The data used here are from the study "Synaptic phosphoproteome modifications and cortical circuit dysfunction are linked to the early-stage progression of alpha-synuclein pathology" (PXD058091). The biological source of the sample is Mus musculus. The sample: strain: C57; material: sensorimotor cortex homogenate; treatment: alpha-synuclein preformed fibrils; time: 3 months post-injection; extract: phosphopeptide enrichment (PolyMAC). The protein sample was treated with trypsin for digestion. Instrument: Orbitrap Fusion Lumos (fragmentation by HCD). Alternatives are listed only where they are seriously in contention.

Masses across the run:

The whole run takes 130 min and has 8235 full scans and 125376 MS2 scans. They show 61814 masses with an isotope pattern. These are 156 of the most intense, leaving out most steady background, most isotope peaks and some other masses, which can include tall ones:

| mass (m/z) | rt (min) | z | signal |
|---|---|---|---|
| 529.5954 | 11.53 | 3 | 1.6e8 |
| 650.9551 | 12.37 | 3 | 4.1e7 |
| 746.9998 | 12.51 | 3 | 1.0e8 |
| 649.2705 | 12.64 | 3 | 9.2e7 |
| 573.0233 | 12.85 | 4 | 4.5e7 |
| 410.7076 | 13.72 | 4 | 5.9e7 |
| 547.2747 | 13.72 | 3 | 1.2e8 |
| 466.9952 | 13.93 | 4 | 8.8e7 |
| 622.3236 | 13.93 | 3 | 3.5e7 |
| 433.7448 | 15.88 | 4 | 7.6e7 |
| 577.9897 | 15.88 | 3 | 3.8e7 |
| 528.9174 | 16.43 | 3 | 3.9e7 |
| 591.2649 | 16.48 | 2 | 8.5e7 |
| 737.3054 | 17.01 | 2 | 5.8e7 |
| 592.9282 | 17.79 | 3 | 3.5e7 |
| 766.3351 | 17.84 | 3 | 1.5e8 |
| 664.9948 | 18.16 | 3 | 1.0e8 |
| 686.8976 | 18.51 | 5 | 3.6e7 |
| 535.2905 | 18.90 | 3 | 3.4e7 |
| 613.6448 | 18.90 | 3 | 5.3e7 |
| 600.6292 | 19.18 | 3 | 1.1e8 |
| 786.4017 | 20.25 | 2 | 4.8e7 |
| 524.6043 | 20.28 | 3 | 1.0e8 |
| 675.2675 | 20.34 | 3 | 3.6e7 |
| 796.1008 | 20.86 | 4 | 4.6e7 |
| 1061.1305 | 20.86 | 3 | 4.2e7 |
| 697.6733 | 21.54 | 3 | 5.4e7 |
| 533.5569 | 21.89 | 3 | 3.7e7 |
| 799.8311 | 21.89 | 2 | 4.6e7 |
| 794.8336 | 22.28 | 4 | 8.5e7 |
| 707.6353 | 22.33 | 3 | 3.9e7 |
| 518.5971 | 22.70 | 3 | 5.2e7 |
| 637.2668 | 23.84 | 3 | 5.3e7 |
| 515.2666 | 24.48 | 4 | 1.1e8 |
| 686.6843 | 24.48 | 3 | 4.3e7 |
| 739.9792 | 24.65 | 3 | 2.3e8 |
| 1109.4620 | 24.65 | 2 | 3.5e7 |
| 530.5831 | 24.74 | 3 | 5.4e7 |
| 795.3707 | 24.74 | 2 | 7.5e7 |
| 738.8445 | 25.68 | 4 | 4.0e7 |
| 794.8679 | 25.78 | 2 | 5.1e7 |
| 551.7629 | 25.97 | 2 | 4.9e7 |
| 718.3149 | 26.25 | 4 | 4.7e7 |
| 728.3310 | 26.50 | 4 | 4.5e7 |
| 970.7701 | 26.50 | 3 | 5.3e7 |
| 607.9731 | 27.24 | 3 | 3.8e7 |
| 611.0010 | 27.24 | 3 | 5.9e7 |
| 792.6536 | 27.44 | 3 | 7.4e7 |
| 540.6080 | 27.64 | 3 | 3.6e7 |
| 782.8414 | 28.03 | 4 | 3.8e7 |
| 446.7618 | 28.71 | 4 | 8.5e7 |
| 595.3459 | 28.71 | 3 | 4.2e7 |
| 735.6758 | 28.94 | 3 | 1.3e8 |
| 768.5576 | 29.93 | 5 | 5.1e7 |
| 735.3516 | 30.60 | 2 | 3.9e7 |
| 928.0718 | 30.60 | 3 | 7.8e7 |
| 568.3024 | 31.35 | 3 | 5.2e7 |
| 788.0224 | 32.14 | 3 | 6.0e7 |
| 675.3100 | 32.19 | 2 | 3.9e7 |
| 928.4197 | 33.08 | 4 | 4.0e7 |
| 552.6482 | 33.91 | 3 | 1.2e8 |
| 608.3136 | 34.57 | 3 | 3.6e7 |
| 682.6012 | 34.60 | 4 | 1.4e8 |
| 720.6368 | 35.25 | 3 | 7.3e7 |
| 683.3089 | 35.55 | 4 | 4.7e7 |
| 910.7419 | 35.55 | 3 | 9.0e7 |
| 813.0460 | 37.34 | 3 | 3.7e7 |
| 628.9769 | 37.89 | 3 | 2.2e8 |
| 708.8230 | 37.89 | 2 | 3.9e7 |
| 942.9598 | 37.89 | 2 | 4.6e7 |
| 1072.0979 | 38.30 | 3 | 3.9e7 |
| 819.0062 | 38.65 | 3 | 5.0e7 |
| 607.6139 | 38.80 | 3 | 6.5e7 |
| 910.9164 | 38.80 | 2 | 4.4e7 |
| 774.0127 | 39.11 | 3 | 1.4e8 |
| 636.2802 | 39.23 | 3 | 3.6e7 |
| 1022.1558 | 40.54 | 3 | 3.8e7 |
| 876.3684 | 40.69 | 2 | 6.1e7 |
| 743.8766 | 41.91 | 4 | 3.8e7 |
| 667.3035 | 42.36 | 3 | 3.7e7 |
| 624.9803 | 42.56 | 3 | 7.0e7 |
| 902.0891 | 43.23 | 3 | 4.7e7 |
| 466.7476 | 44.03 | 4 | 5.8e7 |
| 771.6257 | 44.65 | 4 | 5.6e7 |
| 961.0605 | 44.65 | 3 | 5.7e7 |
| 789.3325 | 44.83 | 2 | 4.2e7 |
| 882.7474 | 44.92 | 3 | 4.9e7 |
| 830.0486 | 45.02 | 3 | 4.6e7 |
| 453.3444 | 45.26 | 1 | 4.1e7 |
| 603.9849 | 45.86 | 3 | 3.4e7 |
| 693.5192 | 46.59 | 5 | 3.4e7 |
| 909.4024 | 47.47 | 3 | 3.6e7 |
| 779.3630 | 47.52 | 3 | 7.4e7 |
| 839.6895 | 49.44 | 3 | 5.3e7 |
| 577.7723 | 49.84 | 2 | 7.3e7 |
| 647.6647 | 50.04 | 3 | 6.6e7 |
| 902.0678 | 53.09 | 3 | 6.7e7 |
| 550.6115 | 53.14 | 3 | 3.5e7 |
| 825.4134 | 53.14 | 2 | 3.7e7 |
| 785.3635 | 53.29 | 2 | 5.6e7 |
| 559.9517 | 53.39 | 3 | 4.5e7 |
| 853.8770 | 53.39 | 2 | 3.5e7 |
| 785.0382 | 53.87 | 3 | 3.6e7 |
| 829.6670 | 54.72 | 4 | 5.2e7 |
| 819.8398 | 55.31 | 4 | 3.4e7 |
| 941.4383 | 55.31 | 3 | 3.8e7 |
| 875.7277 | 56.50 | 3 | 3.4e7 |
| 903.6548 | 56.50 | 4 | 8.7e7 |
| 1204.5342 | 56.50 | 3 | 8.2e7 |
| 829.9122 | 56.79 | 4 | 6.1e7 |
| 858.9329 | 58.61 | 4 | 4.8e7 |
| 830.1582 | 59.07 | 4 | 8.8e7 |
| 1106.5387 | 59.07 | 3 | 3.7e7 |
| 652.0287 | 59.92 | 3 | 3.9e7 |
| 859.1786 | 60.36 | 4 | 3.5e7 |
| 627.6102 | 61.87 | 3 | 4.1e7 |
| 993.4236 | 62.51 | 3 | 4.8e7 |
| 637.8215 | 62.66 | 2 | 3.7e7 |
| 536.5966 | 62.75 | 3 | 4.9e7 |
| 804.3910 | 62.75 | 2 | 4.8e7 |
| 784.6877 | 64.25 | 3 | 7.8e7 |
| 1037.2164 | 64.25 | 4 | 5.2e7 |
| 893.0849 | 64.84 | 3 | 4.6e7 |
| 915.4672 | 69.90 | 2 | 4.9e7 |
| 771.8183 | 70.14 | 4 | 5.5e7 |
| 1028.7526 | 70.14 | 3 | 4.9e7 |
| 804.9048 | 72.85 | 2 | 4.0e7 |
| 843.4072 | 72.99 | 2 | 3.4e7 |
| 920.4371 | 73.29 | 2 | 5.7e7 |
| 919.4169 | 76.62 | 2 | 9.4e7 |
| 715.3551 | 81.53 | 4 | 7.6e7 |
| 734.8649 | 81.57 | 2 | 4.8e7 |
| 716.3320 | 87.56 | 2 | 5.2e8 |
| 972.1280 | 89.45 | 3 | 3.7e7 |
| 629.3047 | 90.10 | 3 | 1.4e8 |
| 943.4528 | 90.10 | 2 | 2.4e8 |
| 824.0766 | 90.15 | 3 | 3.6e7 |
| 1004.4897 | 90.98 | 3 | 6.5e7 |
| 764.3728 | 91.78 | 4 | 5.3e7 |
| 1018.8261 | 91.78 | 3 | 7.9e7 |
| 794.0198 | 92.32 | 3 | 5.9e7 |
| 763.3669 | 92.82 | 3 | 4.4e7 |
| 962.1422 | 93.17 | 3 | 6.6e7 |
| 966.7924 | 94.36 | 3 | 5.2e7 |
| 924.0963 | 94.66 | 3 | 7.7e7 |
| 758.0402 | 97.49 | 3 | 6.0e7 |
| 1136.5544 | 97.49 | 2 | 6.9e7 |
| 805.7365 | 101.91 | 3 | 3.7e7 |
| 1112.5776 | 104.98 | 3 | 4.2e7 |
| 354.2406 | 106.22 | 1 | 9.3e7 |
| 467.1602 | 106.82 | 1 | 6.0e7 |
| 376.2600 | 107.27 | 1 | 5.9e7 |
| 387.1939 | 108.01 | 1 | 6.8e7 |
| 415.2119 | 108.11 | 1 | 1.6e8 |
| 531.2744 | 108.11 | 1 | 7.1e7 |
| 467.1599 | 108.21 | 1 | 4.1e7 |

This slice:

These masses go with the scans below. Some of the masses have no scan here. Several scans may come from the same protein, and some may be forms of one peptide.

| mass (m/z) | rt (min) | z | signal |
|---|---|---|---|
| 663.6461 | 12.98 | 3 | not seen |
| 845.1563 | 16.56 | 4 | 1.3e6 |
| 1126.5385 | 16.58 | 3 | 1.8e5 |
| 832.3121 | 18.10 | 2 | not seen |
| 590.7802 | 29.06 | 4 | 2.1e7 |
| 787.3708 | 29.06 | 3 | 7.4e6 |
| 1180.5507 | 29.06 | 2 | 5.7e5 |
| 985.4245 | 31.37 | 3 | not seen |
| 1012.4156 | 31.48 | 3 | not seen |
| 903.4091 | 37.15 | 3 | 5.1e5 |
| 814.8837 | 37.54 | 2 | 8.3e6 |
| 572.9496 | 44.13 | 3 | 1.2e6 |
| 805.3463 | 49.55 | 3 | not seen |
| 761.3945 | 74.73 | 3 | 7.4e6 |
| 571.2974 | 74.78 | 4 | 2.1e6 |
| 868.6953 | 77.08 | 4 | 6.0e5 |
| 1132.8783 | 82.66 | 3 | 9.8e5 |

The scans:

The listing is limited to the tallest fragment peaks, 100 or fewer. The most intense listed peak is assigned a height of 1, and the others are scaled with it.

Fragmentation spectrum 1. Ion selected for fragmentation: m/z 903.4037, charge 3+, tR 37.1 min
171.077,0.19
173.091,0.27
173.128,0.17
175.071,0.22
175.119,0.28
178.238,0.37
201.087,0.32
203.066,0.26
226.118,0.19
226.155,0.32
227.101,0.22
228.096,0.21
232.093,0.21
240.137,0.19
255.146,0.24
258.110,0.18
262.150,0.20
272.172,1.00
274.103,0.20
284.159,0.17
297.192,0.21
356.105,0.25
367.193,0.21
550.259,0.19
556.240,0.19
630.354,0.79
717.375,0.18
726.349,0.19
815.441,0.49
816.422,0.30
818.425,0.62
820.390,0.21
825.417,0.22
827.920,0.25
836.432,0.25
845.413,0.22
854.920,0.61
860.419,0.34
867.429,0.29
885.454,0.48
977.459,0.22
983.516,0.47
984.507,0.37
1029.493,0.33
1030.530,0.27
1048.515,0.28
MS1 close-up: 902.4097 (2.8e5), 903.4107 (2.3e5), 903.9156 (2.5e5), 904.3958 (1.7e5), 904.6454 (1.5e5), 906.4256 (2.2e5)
Explained peaks: 175.071 -> b2, 175.119 -> y1, 226.118 -> int(PAG), 232.093 -> b3, 262.150 -> y2, 284.159 -> int(PVS), 630.354 -> y6, 726.349 -> b9-H3PO4, 815.441 -> y8, 983.516 -> y10
Top candidate: SSGAT(ph)PVSGPPPPSASST(ph)PAGQPTAVSR (25%); or SSGAT(ph)PVSGPPPPSASS(ph)TPAGQPTAVSR (15%); or SSGAT(ph)PVSGPPPPSAS(ph)STPAGQPTAVSR (15%); or SSGAT(ph)PVSGPPPPS(ph)ASSTPAGQPTAVSR (5%)
Source protein: SRC kinase signaling inhibitor 1 (Srcin1, Q9QWI6), if the peptide is right

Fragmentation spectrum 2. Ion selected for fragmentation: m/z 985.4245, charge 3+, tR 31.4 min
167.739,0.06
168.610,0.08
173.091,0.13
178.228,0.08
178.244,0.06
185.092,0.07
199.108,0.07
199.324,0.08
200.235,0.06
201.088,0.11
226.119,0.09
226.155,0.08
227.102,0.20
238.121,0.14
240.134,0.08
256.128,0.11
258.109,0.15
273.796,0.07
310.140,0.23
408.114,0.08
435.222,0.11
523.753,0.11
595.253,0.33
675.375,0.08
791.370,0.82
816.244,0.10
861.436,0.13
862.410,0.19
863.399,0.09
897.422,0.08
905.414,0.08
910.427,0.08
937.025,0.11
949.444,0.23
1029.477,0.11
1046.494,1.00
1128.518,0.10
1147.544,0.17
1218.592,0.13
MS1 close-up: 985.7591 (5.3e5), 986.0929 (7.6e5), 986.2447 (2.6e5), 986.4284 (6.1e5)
Explained peaks: 173.091 -> int(AT), 185.092 -> int(PS), 199.108 -> int(TP), 227.102 -> int(EP), 238.121 -> int(PSA-H2O), 256.128 -> int(PSA), 435.222 -> y5, 523.753 -> y11²⁺, 595.253 -> y6, 791.370 -> y8, 862.410 -> y9, 949.444 -> y10, 1029.477 -> y11-NH3, 1046.494 -> y11, 1147.544 -> y12, 1218.592 -> y13
Top candidate: GSEPET(ph)PSEKVEGSNGAATPSAPVC(cam)GSGSK (40%); or GSEPETPS(ph)EKVEGSNGAATPSAPVC(cam)GSGSK (20%); or GSEPETPSEKVEGS(ph)NGAATPSAPVC(cam)GSGSK (20%); or GS(ph)EPETPSEKVEGSNGAATPSAPVC(cam)GSGSK (10%)
Source protein: SRC kinase signaling inhibitor 1 (Srcin1, Q9QWI6)

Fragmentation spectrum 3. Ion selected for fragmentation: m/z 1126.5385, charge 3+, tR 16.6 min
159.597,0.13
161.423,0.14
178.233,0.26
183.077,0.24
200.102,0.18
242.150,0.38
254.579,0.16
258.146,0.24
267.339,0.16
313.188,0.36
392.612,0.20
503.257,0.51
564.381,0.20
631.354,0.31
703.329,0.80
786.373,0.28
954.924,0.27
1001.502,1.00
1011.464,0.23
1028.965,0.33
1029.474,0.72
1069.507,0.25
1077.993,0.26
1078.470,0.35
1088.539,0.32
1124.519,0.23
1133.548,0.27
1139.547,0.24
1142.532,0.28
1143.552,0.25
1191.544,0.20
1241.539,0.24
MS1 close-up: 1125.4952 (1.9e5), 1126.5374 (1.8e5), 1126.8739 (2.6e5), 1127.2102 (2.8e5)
Explained peaks: 242.150 -> b2, 313.188 -> b3, 503.257 -> y5, 631.354 -> y6, 1001.502 -> y10, 1088.539 -> y11
Top candidate: IQAQQQATKPSKEVSGPNETS(ph)SPGSEKPSGSR (15%); or IQAQQQATKPSKEVS(ph)GPNETSSPGSEKPSGSR (10%); or IQAQQQATKPS(ph)KEVSGPNETSSPGSEKPSGSR (10%); or IQAQQQATKPSKEVSGPNETSS(ph)PGSEKPSGSR (10%)
Source protein: SRC kinase signaling inhibitor 1 (Srcin1, Q9QWI6), if the peptide is right

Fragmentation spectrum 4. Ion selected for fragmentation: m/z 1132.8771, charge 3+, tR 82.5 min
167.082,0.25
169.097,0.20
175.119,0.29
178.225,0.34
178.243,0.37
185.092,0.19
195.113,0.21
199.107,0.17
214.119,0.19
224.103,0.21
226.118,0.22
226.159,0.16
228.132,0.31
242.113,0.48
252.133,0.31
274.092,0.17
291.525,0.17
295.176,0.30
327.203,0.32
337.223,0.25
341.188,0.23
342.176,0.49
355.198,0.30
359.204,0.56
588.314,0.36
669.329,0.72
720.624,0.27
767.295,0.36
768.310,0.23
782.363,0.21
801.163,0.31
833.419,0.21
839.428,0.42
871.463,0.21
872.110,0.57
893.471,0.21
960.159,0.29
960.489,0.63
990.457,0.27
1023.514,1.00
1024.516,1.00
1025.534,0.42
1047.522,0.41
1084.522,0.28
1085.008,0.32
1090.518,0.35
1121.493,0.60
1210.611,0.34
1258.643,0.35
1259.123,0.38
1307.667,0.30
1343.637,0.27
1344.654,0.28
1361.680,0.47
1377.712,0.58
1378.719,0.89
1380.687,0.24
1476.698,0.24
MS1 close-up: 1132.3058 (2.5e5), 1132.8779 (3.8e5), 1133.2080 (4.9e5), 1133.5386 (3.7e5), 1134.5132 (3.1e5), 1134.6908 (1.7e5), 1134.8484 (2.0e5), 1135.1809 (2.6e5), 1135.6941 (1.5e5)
Explained peaks: 175.119 -> y1, 224.103 -> int(PSG-H2O), 228.132 -> b2, 242.113 -> int(PSG), 252.133 -> int(PPG), 341.188 -> y3-H2O, 342.176 -> b3, 355.198 -> int(GLPS), 359.204 -> y3, 669.329 -> y7-H3PO4, 767.295 -> y7, 839.428 -> y9-H3PO4, 871.463 -> y19-H3PO4²⁺, 960.489 -> b20-H3PO4²⁺, 1023.514 -> y11-H3PO4, 1024.516 -> y11-H3PO4 isotope, 1090.518 -> y23-H2O²⁺, 1121.493 -> y11, 1361.680 -> b14-H3PO4, 1377.712 -> y15-H3PO4, 1378.719 -> y15-H3PO4 isotope
Top candidate: LNNLS(ph)PASHLASSSPPPGLPSGLPSGLPSGS(ph)PSR selected as M+1 (40%); or LNNLS(ph)PASHLASSSPPPGLPSGLPSGLPS(ph)GSPSR selected as M+1 (10%); or LNNLSPASHLASSS(ph)PPPGLPSGLPSGLPSGS(ph)PSR selected as M+1 (10%); or LNNLSPAS(ph)HLASSSPPPGLPSGLPSGLPSGS(ph)PSR selected as M+1 (5%)
Source protein: SRC kinase signaling inhibitor 1 (Srcin1, Q9QWI6), if the peptide is right

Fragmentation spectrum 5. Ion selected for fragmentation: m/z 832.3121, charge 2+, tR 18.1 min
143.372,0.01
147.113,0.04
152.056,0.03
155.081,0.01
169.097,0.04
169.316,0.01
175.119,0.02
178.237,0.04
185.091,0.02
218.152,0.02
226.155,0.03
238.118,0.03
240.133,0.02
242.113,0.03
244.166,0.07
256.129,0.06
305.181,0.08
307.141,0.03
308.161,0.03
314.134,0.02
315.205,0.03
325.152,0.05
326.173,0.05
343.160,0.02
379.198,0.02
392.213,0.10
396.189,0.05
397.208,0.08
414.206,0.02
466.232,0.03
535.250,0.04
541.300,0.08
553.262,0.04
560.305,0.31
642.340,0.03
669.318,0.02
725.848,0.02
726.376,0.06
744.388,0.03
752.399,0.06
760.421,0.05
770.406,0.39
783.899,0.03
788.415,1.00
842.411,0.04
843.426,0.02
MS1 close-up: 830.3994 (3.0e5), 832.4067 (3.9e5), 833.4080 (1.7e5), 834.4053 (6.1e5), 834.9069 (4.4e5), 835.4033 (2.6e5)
Explained peaks: 147.113 -> y1, 155.081 -> b2-H3PO4, 226.155 -> y2-H2O, 242.113 -> b3-H3PO4, 244.166 -> y2, 315.205 -> y3, 541.300 -> y5
Top candidate: T(ph)ASEGSEAET(ph)PEAPK (30%); or T(ph)ASEGS(ph)EAETPEAPK (25%); or TAS(ph)EGSEAET(ph)PEAPK (20%); or TAS(ph)EGS(ph)EAETPEAPK (10%)
Source protein: La-related protein 7 (Larp7, Q05CL8)

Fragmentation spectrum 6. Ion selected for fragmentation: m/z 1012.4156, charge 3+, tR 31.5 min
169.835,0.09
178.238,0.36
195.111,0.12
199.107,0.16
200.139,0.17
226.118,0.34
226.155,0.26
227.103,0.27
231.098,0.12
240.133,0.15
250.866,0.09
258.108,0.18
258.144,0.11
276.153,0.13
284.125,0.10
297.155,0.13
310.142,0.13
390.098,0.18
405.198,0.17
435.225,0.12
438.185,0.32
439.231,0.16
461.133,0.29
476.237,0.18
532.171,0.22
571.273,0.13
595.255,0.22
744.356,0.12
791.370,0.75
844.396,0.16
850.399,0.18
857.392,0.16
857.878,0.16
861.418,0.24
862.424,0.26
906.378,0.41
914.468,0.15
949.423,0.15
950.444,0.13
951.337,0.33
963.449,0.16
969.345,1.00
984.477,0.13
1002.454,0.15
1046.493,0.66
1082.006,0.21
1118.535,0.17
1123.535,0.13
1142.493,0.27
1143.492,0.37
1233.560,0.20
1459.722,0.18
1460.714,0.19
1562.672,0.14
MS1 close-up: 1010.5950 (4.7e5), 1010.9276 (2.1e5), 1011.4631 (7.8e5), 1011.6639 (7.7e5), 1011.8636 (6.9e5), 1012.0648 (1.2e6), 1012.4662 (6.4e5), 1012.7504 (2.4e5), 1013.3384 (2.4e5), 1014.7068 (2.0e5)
Explained peaks: 435.225 -> y5, 571.273 -> b11²⁺, 595.255 -> y6, 791.370 -> y8, 844.396 -> y9-H2O, 862.424 -> y9, 949.423 -> y10, 1046.493 -> y11, 1123.535 -> b11-H2O
Top candidate: GSEPETPSEKVEGS(ph)N(deam)GAAT(ph)PSAPVC(cam)GSGSK (30%); or GSEPET(ph)PSEKVEGSNGAAT(ph)PSAPVC(cam)GSGSK selected as M+1 (10%); or GSEPETPSEKVEGS(ph)NGAAT(ph)PSAPVC(cam)GSGSK selected as M+1 (5%)
Source protein: SRC kinase signaling inhibitor 1 (Srcin1, Q9QWI6), if the peptide is right

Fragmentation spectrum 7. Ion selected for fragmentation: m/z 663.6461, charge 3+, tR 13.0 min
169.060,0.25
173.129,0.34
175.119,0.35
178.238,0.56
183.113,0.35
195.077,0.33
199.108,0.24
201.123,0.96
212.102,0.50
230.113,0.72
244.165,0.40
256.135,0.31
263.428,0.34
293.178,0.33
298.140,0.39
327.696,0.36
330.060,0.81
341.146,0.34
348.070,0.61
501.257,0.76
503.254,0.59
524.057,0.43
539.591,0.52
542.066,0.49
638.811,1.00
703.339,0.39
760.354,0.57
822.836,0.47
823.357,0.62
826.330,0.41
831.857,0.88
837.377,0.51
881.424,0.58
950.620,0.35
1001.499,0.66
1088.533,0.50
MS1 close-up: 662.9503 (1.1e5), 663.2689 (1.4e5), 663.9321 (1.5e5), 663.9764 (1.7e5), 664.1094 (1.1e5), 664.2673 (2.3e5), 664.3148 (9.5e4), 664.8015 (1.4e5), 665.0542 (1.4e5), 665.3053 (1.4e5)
Explained peaks: 175.119 -> y1, 201.123 -> a2, 298.140 -> b3-H2O, 341.146 -> int(PNE), 501.257 -> y10²⁺, 503.254 -> y5, 638.811 -> y13²⁺, 703.339 -> y14²⁺, 760.354 -> y15²⁺, 837.377 -> y17²⁺, 1001.499 -> y10, 1088.533 -> y11
Top candidate: EVSGPNETSSPGSEKPSGSR (90%)
Source protein: SRC kinase signaling inhibitor 1 (Srcin1, Q9QWI6)

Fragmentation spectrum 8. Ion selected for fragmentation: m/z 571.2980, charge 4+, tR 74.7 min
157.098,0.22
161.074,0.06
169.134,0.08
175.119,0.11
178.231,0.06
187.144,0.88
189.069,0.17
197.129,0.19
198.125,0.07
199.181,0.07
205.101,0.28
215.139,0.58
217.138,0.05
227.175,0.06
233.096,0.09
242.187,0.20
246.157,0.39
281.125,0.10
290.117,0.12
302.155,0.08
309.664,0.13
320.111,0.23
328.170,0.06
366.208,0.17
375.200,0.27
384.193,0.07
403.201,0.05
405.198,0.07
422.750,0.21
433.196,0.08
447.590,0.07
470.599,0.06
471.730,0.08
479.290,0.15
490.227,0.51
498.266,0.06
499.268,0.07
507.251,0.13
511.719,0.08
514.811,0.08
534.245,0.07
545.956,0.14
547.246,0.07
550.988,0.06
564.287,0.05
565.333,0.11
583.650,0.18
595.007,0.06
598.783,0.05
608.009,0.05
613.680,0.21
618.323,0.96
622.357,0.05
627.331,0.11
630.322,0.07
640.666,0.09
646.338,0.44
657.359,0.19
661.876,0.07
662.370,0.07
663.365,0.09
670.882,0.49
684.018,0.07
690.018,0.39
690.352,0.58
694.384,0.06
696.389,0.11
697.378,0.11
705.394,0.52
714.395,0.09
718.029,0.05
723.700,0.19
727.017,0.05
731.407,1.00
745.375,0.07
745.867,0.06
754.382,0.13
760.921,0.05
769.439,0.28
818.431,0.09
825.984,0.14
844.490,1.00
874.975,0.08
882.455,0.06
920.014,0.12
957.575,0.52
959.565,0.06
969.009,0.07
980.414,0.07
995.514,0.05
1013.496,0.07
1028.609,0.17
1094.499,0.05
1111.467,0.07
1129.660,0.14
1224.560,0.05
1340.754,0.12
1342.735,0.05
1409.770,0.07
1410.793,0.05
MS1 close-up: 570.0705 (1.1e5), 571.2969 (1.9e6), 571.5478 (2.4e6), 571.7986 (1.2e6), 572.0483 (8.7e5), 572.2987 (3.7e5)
Explained peaks: 161.074 -> int(MG-CO), 175.119 -> y1, 187.144 -> a2, 189.069 -> int(MG), 197.129 -> b2-H2O, 199.181 -> int(IL-CO), 205.101 -> int(TM-CO), 215.139 -> b2, 227.175 -> int(IL), 233.096 -> int(TM), 242.187 -> int(LK), 246.157 -> y2, 290.117 -> int(TMG), 302.155 -> int(GML), 309.664 -> y5²⁺, 320.111 -> int(MGM), 328.170 -> b3-H2O, 366.208 -> y6²⁺, 375.200 -> y3, 403.201 -> b4, 422.750 -> y7²⁺, 433.196 -> int(MGML), 447.590 -> y12³⁺, 479.290 -> y8²⁺, 490.227 -> y4, 514.811 -> y9²⁺, 534.245 -> b5, 545.956 -> y14³⁺, 565.333 -> y10²⁺, 583.650 -> y15³⁺, 618.323 -> y5, 622.357 -> y11²⁺, 627.331 -> y16³⁺, 646.338 -> y17³⁺, 661.876 -> y12-H2O²⁺, 662.370 -> y12-NH3²⁺, 670.882 -> y12²⁺, 690.018 -> y18³⁺, 690.352 -> y18³⁺ isotope, 705.394 -> y13-H3PO4²⁺, 723.700 -> y19³⁺, 731.407 -> y6, 745.375 -> y13-H2O²⁺, 745.867 -> y13-NH3²⁺, 754.382 -> y13²⁺, 769.439 -> y14-H3PO4²⁺, 818.431 -> y14²⁺, 825.984 -> y15-H3PO4²⁺, 844.490 -> y7, 874.975 -> y15²⁺, 920.014 -> y17-H3PO4²⁺, 957.575 -> y8, 969.009 -> y17²⁺, 1028.609 -> y9, 1129.660 -> y10, 1340.754 -> y12, 1409.770 -> y13-H3PO4
Top candidate: LTMGMLKS(ph)PNTAILIKDEAR (99%)
Source protein: SRC kinase signaling inhibitor 1 (Srcin1, Q9QWI6)

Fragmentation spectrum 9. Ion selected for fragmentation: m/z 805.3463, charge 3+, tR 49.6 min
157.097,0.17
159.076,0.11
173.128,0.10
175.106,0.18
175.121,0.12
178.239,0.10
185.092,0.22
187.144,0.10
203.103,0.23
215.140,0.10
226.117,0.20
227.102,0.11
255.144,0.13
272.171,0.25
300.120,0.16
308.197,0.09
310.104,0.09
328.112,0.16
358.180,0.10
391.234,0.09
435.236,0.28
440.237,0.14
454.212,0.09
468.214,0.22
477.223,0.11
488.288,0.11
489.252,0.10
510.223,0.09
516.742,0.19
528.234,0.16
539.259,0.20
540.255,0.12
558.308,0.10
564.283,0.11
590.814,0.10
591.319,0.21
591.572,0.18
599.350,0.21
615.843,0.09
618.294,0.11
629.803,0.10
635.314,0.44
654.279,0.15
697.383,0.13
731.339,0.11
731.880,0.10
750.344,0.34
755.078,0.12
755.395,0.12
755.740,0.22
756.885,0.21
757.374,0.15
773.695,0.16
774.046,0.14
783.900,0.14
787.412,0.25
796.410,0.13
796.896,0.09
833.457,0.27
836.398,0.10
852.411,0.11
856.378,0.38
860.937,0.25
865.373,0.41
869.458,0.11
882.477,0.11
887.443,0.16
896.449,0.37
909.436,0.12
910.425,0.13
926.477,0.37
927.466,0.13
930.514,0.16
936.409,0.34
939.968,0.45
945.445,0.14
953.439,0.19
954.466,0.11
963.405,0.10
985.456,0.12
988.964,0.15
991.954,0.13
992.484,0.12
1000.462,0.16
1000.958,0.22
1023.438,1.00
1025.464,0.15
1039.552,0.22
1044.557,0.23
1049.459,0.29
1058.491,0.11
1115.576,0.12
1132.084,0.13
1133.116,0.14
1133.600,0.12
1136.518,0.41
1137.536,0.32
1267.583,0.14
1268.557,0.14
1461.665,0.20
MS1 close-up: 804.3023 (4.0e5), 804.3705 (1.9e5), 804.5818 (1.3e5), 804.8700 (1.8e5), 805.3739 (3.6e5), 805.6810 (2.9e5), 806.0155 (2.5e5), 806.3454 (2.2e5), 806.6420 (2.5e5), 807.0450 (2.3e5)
Explained peaks: 157.097 -> a2, 175.121 -> y1, 185.092 -> b2, 255.144 -> y2-NH3, 272.171 -> y2, 300.120 -> b3, 358.180 -> int(PM(ox)L), 435.236 -> y3, 468.214 -> b9-H3PO4²⁺, 516.742 -> b10-H3PO4²⁺, 564.283 -> y4, 618.294 -> y5-NH3, 635.314 -> y5, 750.344 -> y6, 865.373 -> y7, 936.409 -> y8, 1023.438 -> y9, 1136.518 -> y10
Top candidate: SPDPERSS(ph)PPM(ox)LSADDAEYPR selected as M+1 (85%); or SPDPERS(ph)SPPM(ox)LSADDAEYPR selected as M+1 (10%)
Source protein: a variant or close relative of SRC kinase signaling inhibitor 1 (Srcin1, Q9QWI6)

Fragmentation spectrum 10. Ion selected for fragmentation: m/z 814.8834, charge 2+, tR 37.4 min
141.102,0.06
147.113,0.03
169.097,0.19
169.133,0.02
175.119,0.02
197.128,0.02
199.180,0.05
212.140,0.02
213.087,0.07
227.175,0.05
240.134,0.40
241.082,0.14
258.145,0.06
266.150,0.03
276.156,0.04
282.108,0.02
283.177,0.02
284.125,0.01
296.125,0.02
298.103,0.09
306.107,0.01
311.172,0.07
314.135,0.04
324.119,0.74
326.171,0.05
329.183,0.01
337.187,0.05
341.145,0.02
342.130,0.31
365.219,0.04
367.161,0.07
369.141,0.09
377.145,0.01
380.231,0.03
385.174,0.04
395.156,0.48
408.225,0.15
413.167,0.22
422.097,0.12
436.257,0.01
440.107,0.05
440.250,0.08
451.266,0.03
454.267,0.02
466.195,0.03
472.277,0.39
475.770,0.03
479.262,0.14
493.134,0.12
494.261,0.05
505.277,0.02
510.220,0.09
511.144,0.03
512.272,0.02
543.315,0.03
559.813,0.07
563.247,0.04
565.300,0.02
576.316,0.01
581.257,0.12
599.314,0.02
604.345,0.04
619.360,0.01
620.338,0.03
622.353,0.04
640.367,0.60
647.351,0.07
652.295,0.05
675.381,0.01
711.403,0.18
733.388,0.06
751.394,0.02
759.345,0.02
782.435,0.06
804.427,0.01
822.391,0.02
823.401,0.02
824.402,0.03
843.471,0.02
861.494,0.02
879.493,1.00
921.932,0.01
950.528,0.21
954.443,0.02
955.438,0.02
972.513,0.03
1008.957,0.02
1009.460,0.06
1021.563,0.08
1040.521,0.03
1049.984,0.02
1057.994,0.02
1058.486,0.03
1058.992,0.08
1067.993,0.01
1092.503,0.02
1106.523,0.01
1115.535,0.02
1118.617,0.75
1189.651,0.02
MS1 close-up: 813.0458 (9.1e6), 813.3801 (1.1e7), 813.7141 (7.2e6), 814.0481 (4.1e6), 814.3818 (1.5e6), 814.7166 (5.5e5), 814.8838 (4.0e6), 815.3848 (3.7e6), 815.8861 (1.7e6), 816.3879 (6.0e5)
Explained peaks: 141.102 -> int(AP-CO), 147.113 -> y1, 169.097 -> int(AP), 169.133 -> int(PV-CO), 197.128 -> int(PV), 240.134 -> int(APA), 241.082 -> b2-H3PO4, 258.145 -> y2-H2O, 266.150 -> int(PAP), 276.156 -> y2, 311.172 -> int(APAA), 326.171 -> int(PVE), 337.187 -> int(PAAP), 342.130 -> b3-H3PO4, 365.219 -> int(PAPV), 408.225 -> int(PAAPA), 413.167 -> b4-H3PO4, 422.097 -> b3-H2O, 440.107 -> b3, 440.250 -> y9²⁺, 454.267 -> y4-H2O, 472.277 -> y4, 475.770 -> y10²⁺, 479.262 -> int(PAAPAA), 493.134 -> b4-H2O, 494.261 -> int(PAPVE), 505.277 -> int(PAAPAP), 510.220 -> b5-H3PO4, 511.144 -> b4, 543.315 -> y5, 559.813 -> y12²⁺, 581.257 -> b6-H3PO4, 622.353 -> y6-H2O, 640.367 -> y6, 652.295 -> b7-H3PO4, 711.403 -> y7, 782.435 -> y8, 879.493 -> y9, 950.528 -> y10, 1021.563 -> y11, 1118.617 -> y12, 1189.651 -> y13
Top candidate: (ac)-S(ph)ETAPAAPAAPAPVEK (90%); or (ac)-SET(ph)APAAPAAPAPVEK (5%)
Source protein: Histone H1.3 (H1-3, P43277)

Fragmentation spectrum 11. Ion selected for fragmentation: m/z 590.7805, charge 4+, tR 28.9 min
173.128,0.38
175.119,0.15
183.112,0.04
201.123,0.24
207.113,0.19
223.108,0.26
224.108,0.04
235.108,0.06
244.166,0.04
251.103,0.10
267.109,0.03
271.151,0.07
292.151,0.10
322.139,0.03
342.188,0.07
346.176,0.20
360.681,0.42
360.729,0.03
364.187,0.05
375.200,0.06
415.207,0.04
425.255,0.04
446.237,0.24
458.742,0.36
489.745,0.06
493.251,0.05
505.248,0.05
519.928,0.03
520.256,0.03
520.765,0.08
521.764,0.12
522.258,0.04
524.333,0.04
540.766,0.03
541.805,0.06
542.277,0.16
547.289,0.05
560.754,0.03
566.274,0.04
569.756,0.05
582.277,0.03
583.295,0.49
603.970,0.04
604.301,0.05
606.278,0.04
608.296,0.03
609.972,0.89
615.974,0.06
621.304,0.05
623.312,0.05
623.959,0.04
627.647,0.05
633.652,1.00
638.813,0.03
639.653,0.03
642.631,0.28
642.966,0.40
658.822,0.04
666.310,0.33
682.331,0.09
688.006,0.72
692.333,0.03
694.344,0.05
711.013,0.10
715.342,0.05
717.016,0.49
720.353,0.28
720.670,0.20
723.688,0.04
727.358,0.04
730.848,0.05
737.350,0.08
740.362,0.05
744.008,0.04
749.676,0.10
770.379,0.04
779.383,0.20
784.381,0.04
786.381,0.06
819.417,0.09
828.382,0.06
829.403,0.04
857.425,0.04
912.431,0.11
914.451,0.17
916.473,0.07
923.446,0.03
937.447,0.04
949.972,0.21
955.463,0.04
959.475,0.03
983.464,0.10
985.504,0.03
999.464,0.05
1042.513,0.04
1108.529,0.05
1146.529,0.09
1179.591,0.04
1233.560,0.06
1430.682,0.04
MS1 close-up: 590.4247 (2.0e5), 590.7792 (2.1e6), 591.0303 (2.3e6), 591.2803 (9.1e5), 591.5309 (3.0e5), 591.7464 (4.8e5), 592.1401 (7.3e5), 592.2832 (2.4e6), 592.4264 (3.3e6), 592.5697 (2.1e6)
Explained peaks: 173.128 -> a2, 175.119 -> y1, 183.112 -> b2-H2O, 201.123 -> b2, 207.113 -> int(YA-CO), 223.108 -> int(SY-CO), 235.108 -> int(YA), 251.103 -> int(SY), 271.151 -> int(GGR), 292.151 -> y5²⁺, 322.139 -> int(SYA), 342.188 -> int(AGGR), 346.176 -> b3-H2O, 360.681 -> y6²⁺, 364.187 -> b3, 375.200 -> y3, 446.237 -> y4, 458.742 -> y8²⁺, 493.251 -> y9-H3PO4²⁺, 521.764 -> y10-H3PO4²⁺, 583.295 -> y5, 638.813 -> y12-H3PO4²⁺, 642.631 -> y18³⁺, 642.966 -> y18³⁺ isotope, 666.310 -> y19³⁺, 682.331 -> y13-H3PO4²⁺, 720.353 -> y6, 720.670 -> y20³⁺, 749.676 -> y21³⁺, 779.383 -> y15-H3PO4²⁺, 819.417 -> y7, 857.425 -> y16-H3PO4²⁺, 914.451 -> y18-H3PO4²⁺, 916.473 -> y8, 949.972 -> y19-H3PO4²⁺, 985.504 -> y9-H3PO4, 1042.513 -> y10-H3PO4
Top candidate: LSYAGGRPPSYAGS(ph)PVHHAAER (99%)
Source protein: SRC kinase signaling inhibitor 1 (Srcin1, Q9QWI6)

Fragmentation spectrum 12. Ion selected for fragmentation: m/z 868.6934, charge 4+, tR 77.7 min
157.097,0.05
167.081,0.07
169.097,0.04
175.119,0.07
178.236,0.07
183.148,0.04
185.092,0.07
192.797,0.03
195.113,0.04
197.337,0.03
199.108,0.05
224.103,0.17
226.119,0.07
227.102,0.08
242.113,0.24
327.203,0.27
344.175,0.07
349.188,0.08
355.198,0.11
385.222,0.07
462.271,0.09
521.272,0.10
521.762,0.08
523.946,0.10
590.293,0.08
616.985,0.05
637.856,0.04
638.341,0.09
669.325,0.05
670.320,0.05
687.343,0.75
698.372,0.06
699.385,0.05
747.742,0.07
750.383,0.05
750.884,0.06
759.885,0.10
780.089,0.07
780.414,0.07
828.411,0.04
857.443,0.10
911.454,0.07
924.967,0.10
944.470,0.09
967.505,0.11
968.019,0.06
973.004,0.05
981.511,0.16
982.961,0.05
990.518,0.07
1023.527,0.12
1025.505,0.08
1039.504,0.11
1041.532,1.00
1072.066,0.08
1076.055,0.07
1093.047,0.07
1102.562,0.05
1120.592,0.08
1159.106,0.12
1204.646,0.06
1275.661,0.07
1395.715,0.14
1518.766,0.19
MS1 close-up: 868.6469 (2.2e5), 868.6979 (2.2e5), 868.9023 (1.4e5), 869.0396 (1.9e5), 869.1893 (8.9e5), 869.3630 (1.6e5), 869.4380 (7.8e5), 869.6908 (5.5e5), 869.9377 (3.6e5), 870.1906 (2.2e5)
Explained peaks: 175.119 -> y1, 224.103 -> int(PSG-H2O), 242.113 -> int(PSG), 344.175 -> y7²⁺, 349.188 -> int(PPPG), 355.198 -> int(GLPS), 462.271 -> int(PPPGL), 521.272 -> y11²⁺, 590.293 -> y6, 669.325 -> y7-H2O, 670.320 -> y7-NH3, 687.343 -> y7, 698.372 -> y15²⁺, 857.443 -> y9, 944.470 -> y10, 990.518 -> b30³⁺, 1023.527 -> y11-H2O, 1041.532 -> y11, 1395.715 -> y15
Top candidate: RLNNLS(ph)PASHLASSSPPPGLPSGLPSGLPSGSPSR (25%); or RLNNLSPASHLASSS(ph)PPPGLPSGLPSGLPSGSPSR (25%); or RLNNLSPASHLASS(ph)SPPPGLPSGLPSGLPSGSPSR (5%)
Source protein: SRC kinase signaling inhibitor 1 (Srcin1, Q9QWI6), if the peptide is right

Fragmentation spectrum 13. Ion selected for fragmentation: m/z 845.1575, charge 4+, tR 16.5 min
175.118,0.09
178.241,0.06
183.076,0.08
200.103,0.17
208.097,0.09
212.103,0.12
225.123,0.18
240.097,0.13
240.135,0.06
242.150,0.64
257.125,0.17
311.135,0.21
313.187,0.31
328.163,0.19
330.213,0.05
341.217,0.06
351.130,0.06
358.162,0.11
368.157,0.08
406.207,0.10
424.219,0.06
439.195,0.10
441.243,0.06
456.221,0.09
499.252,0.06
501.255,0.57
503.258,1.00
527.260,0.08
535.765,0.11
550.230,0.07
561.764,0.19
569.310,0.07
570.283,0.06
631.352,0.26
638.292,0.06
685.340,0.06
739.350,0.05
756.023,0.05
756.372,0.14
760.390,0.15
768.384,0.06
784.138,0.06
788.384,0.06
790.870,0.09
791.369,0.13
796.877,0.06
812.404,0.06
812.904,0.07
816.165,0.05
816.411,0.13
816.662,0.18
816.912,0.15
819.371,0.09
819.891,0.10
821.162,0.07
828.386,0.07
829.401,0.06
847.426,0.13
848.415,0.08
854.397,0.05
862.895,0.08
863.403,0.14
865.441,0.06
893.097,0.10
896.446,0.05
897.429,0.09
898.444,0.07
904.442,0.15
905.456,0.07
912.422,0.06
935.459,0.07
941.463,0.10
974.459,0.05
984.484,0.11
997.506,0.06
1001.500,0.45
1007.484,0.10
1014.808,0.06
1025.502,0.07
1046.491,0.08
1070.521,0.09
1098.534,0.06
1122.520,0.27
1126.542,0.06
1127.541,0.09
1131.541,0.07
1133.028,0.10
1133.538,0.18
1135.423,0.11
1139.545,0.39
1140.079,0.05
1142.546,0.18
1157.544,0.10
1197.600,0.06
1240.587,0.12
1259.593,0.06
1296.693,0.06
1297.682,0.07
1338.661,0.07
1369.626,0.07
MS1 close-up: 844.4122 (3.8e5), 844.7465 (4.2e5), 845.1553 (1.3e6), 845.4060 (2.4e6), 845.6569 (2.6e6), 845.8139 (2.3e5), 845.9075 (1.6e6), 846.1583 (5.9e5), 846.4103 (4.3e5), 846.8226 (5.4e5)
Relative to scan 7, this peptide measures about 1388.68 Da heavier. Recurring here: that scan's y1, y5, y10 and y10²⁺.
Explained peaks: 175.118 -> y1, 225.123 -> b2-NH3, 242.150 -> b2, 313.187 -> b3, 328.163 -> int(QAQ), 406.207 -> y4, 424.219 -> y8²⁺, 441.243 -> b4, 456.221 -> int(QAQQ), 499.252 -> int(PGSEK), 501.255 -> y10²⁺, 503.258 -> y5, 535.765 -> y11-H3PO4²⁺, 569.310 -> b5, 631.352 -> y6, 760.390 -> y7, 828.386 -> y17-H3PO4²⁺, 847.426 -> y8, 904.442 -> y9, 984.484 -> y10-NH3, 1001.500 -> y10, 1070.521 -> y11-H3PO4, 1126.542 -> precursor³⁺, 1140.079 -> b22-H3PO4²⁺, 1157.544 -> y12-H3PO4
Top candidate: IQAQQQATKPSKEVSGPNETSS(ph)PGSEKPSGSR (85%)
Source protein: SRC kinase signaling inhibitor 1 (Srcin1, Q9QWI6)

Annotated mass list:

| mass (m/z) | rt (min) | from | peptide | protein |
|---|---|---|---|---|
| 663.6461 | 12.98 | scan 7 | EVSGPNETSSPGSEKPSGSR | Srcin1 |
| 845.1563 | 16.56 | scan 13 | IQAQQQATKPSKEVSGPNETSS(ph)PGSEKPSGSR | Srcin1 |
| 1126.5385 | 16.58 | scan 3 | IQAQQQATKPSKEVSGPNETS(ph)SPGSEKPSGSR (only a guess) | Srcin1, if the peptide is right |
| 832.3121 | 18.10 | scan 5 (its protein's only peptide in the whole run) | T(ph)ASEGSEAET(ph)PEAPK (site uncertain) | Larp7 (rests on one peptide) |
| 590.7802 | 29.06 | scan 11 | LSYAGGRPPSYAGS(ph)PVHHAAER | Srcin1 |
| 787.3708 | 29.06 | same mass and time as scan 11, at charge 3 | LSYAGGRPPSYAGS(ph)PVHHAAER | Srcin1 |
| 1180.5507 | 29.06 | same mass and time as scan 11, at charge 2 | LSYAGGRPPSYAGS(ph)PVHHAAER | Srcin1 |
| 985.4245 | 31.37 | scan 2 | GSEPET(ph)PSEKVEGSNGAATPSAPVC(cam)GSGSK (site uncertain) | Srcin1 |
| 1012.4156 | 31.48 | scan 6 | GSEPETPSEKVEGS(ph)N(deam)GAAT(ph)PSAPVC(cam)GSGSK (only a guess) | Srcin1, if the peptide is right |
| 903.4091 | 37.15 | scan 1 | SSGAT(ph)PVSGPPPPSASST(ph)PAGQPTAVSR (only a guess) | Srcin1, if the peptide is right |
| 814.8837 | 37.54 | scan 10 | (ac)-S(ph)ETAPAAPAAPAPVEK (site uncertain) | H1-3 |
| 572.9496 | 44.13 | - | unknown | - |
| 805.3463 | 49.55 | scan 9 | SPDPERSS(ph)PPM(ox)LSADDAEYPR selected as M+1 (site uncertain) | a variant or close relative of Srcin1 |
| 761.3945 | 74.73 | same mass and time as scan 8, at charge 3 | LTMGMLKS(ph)PNTAILIKDEAR | Srcin1 |
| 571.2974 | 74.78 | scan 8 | LTMGMLKS(ph)PNTAILIKDEAR | Srcin1 |
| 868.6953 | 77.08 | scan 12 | RLNNLS(ph)PASHLASSSPPPGLPSGLPSGLPSGSPSR (only a guess) | Srcin1, if the peptide is right |
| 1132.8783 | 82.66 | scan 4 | LNNLS(ph)PASHLASSSPPPGLPSGLPSGLPSGS(ph)PSR selected as M+1 (only a guess) | Srcin1, if the peptide is right |

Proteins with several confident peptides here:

- Scans 2, 7, 8, 9, 11 and 13: 6 peptides of SRC kinase signaling inhibitor 1 (Srcin1, Q9QWI6) or of its close relatives. Scans 1, 3, 4, 6 and 12 may belong here too.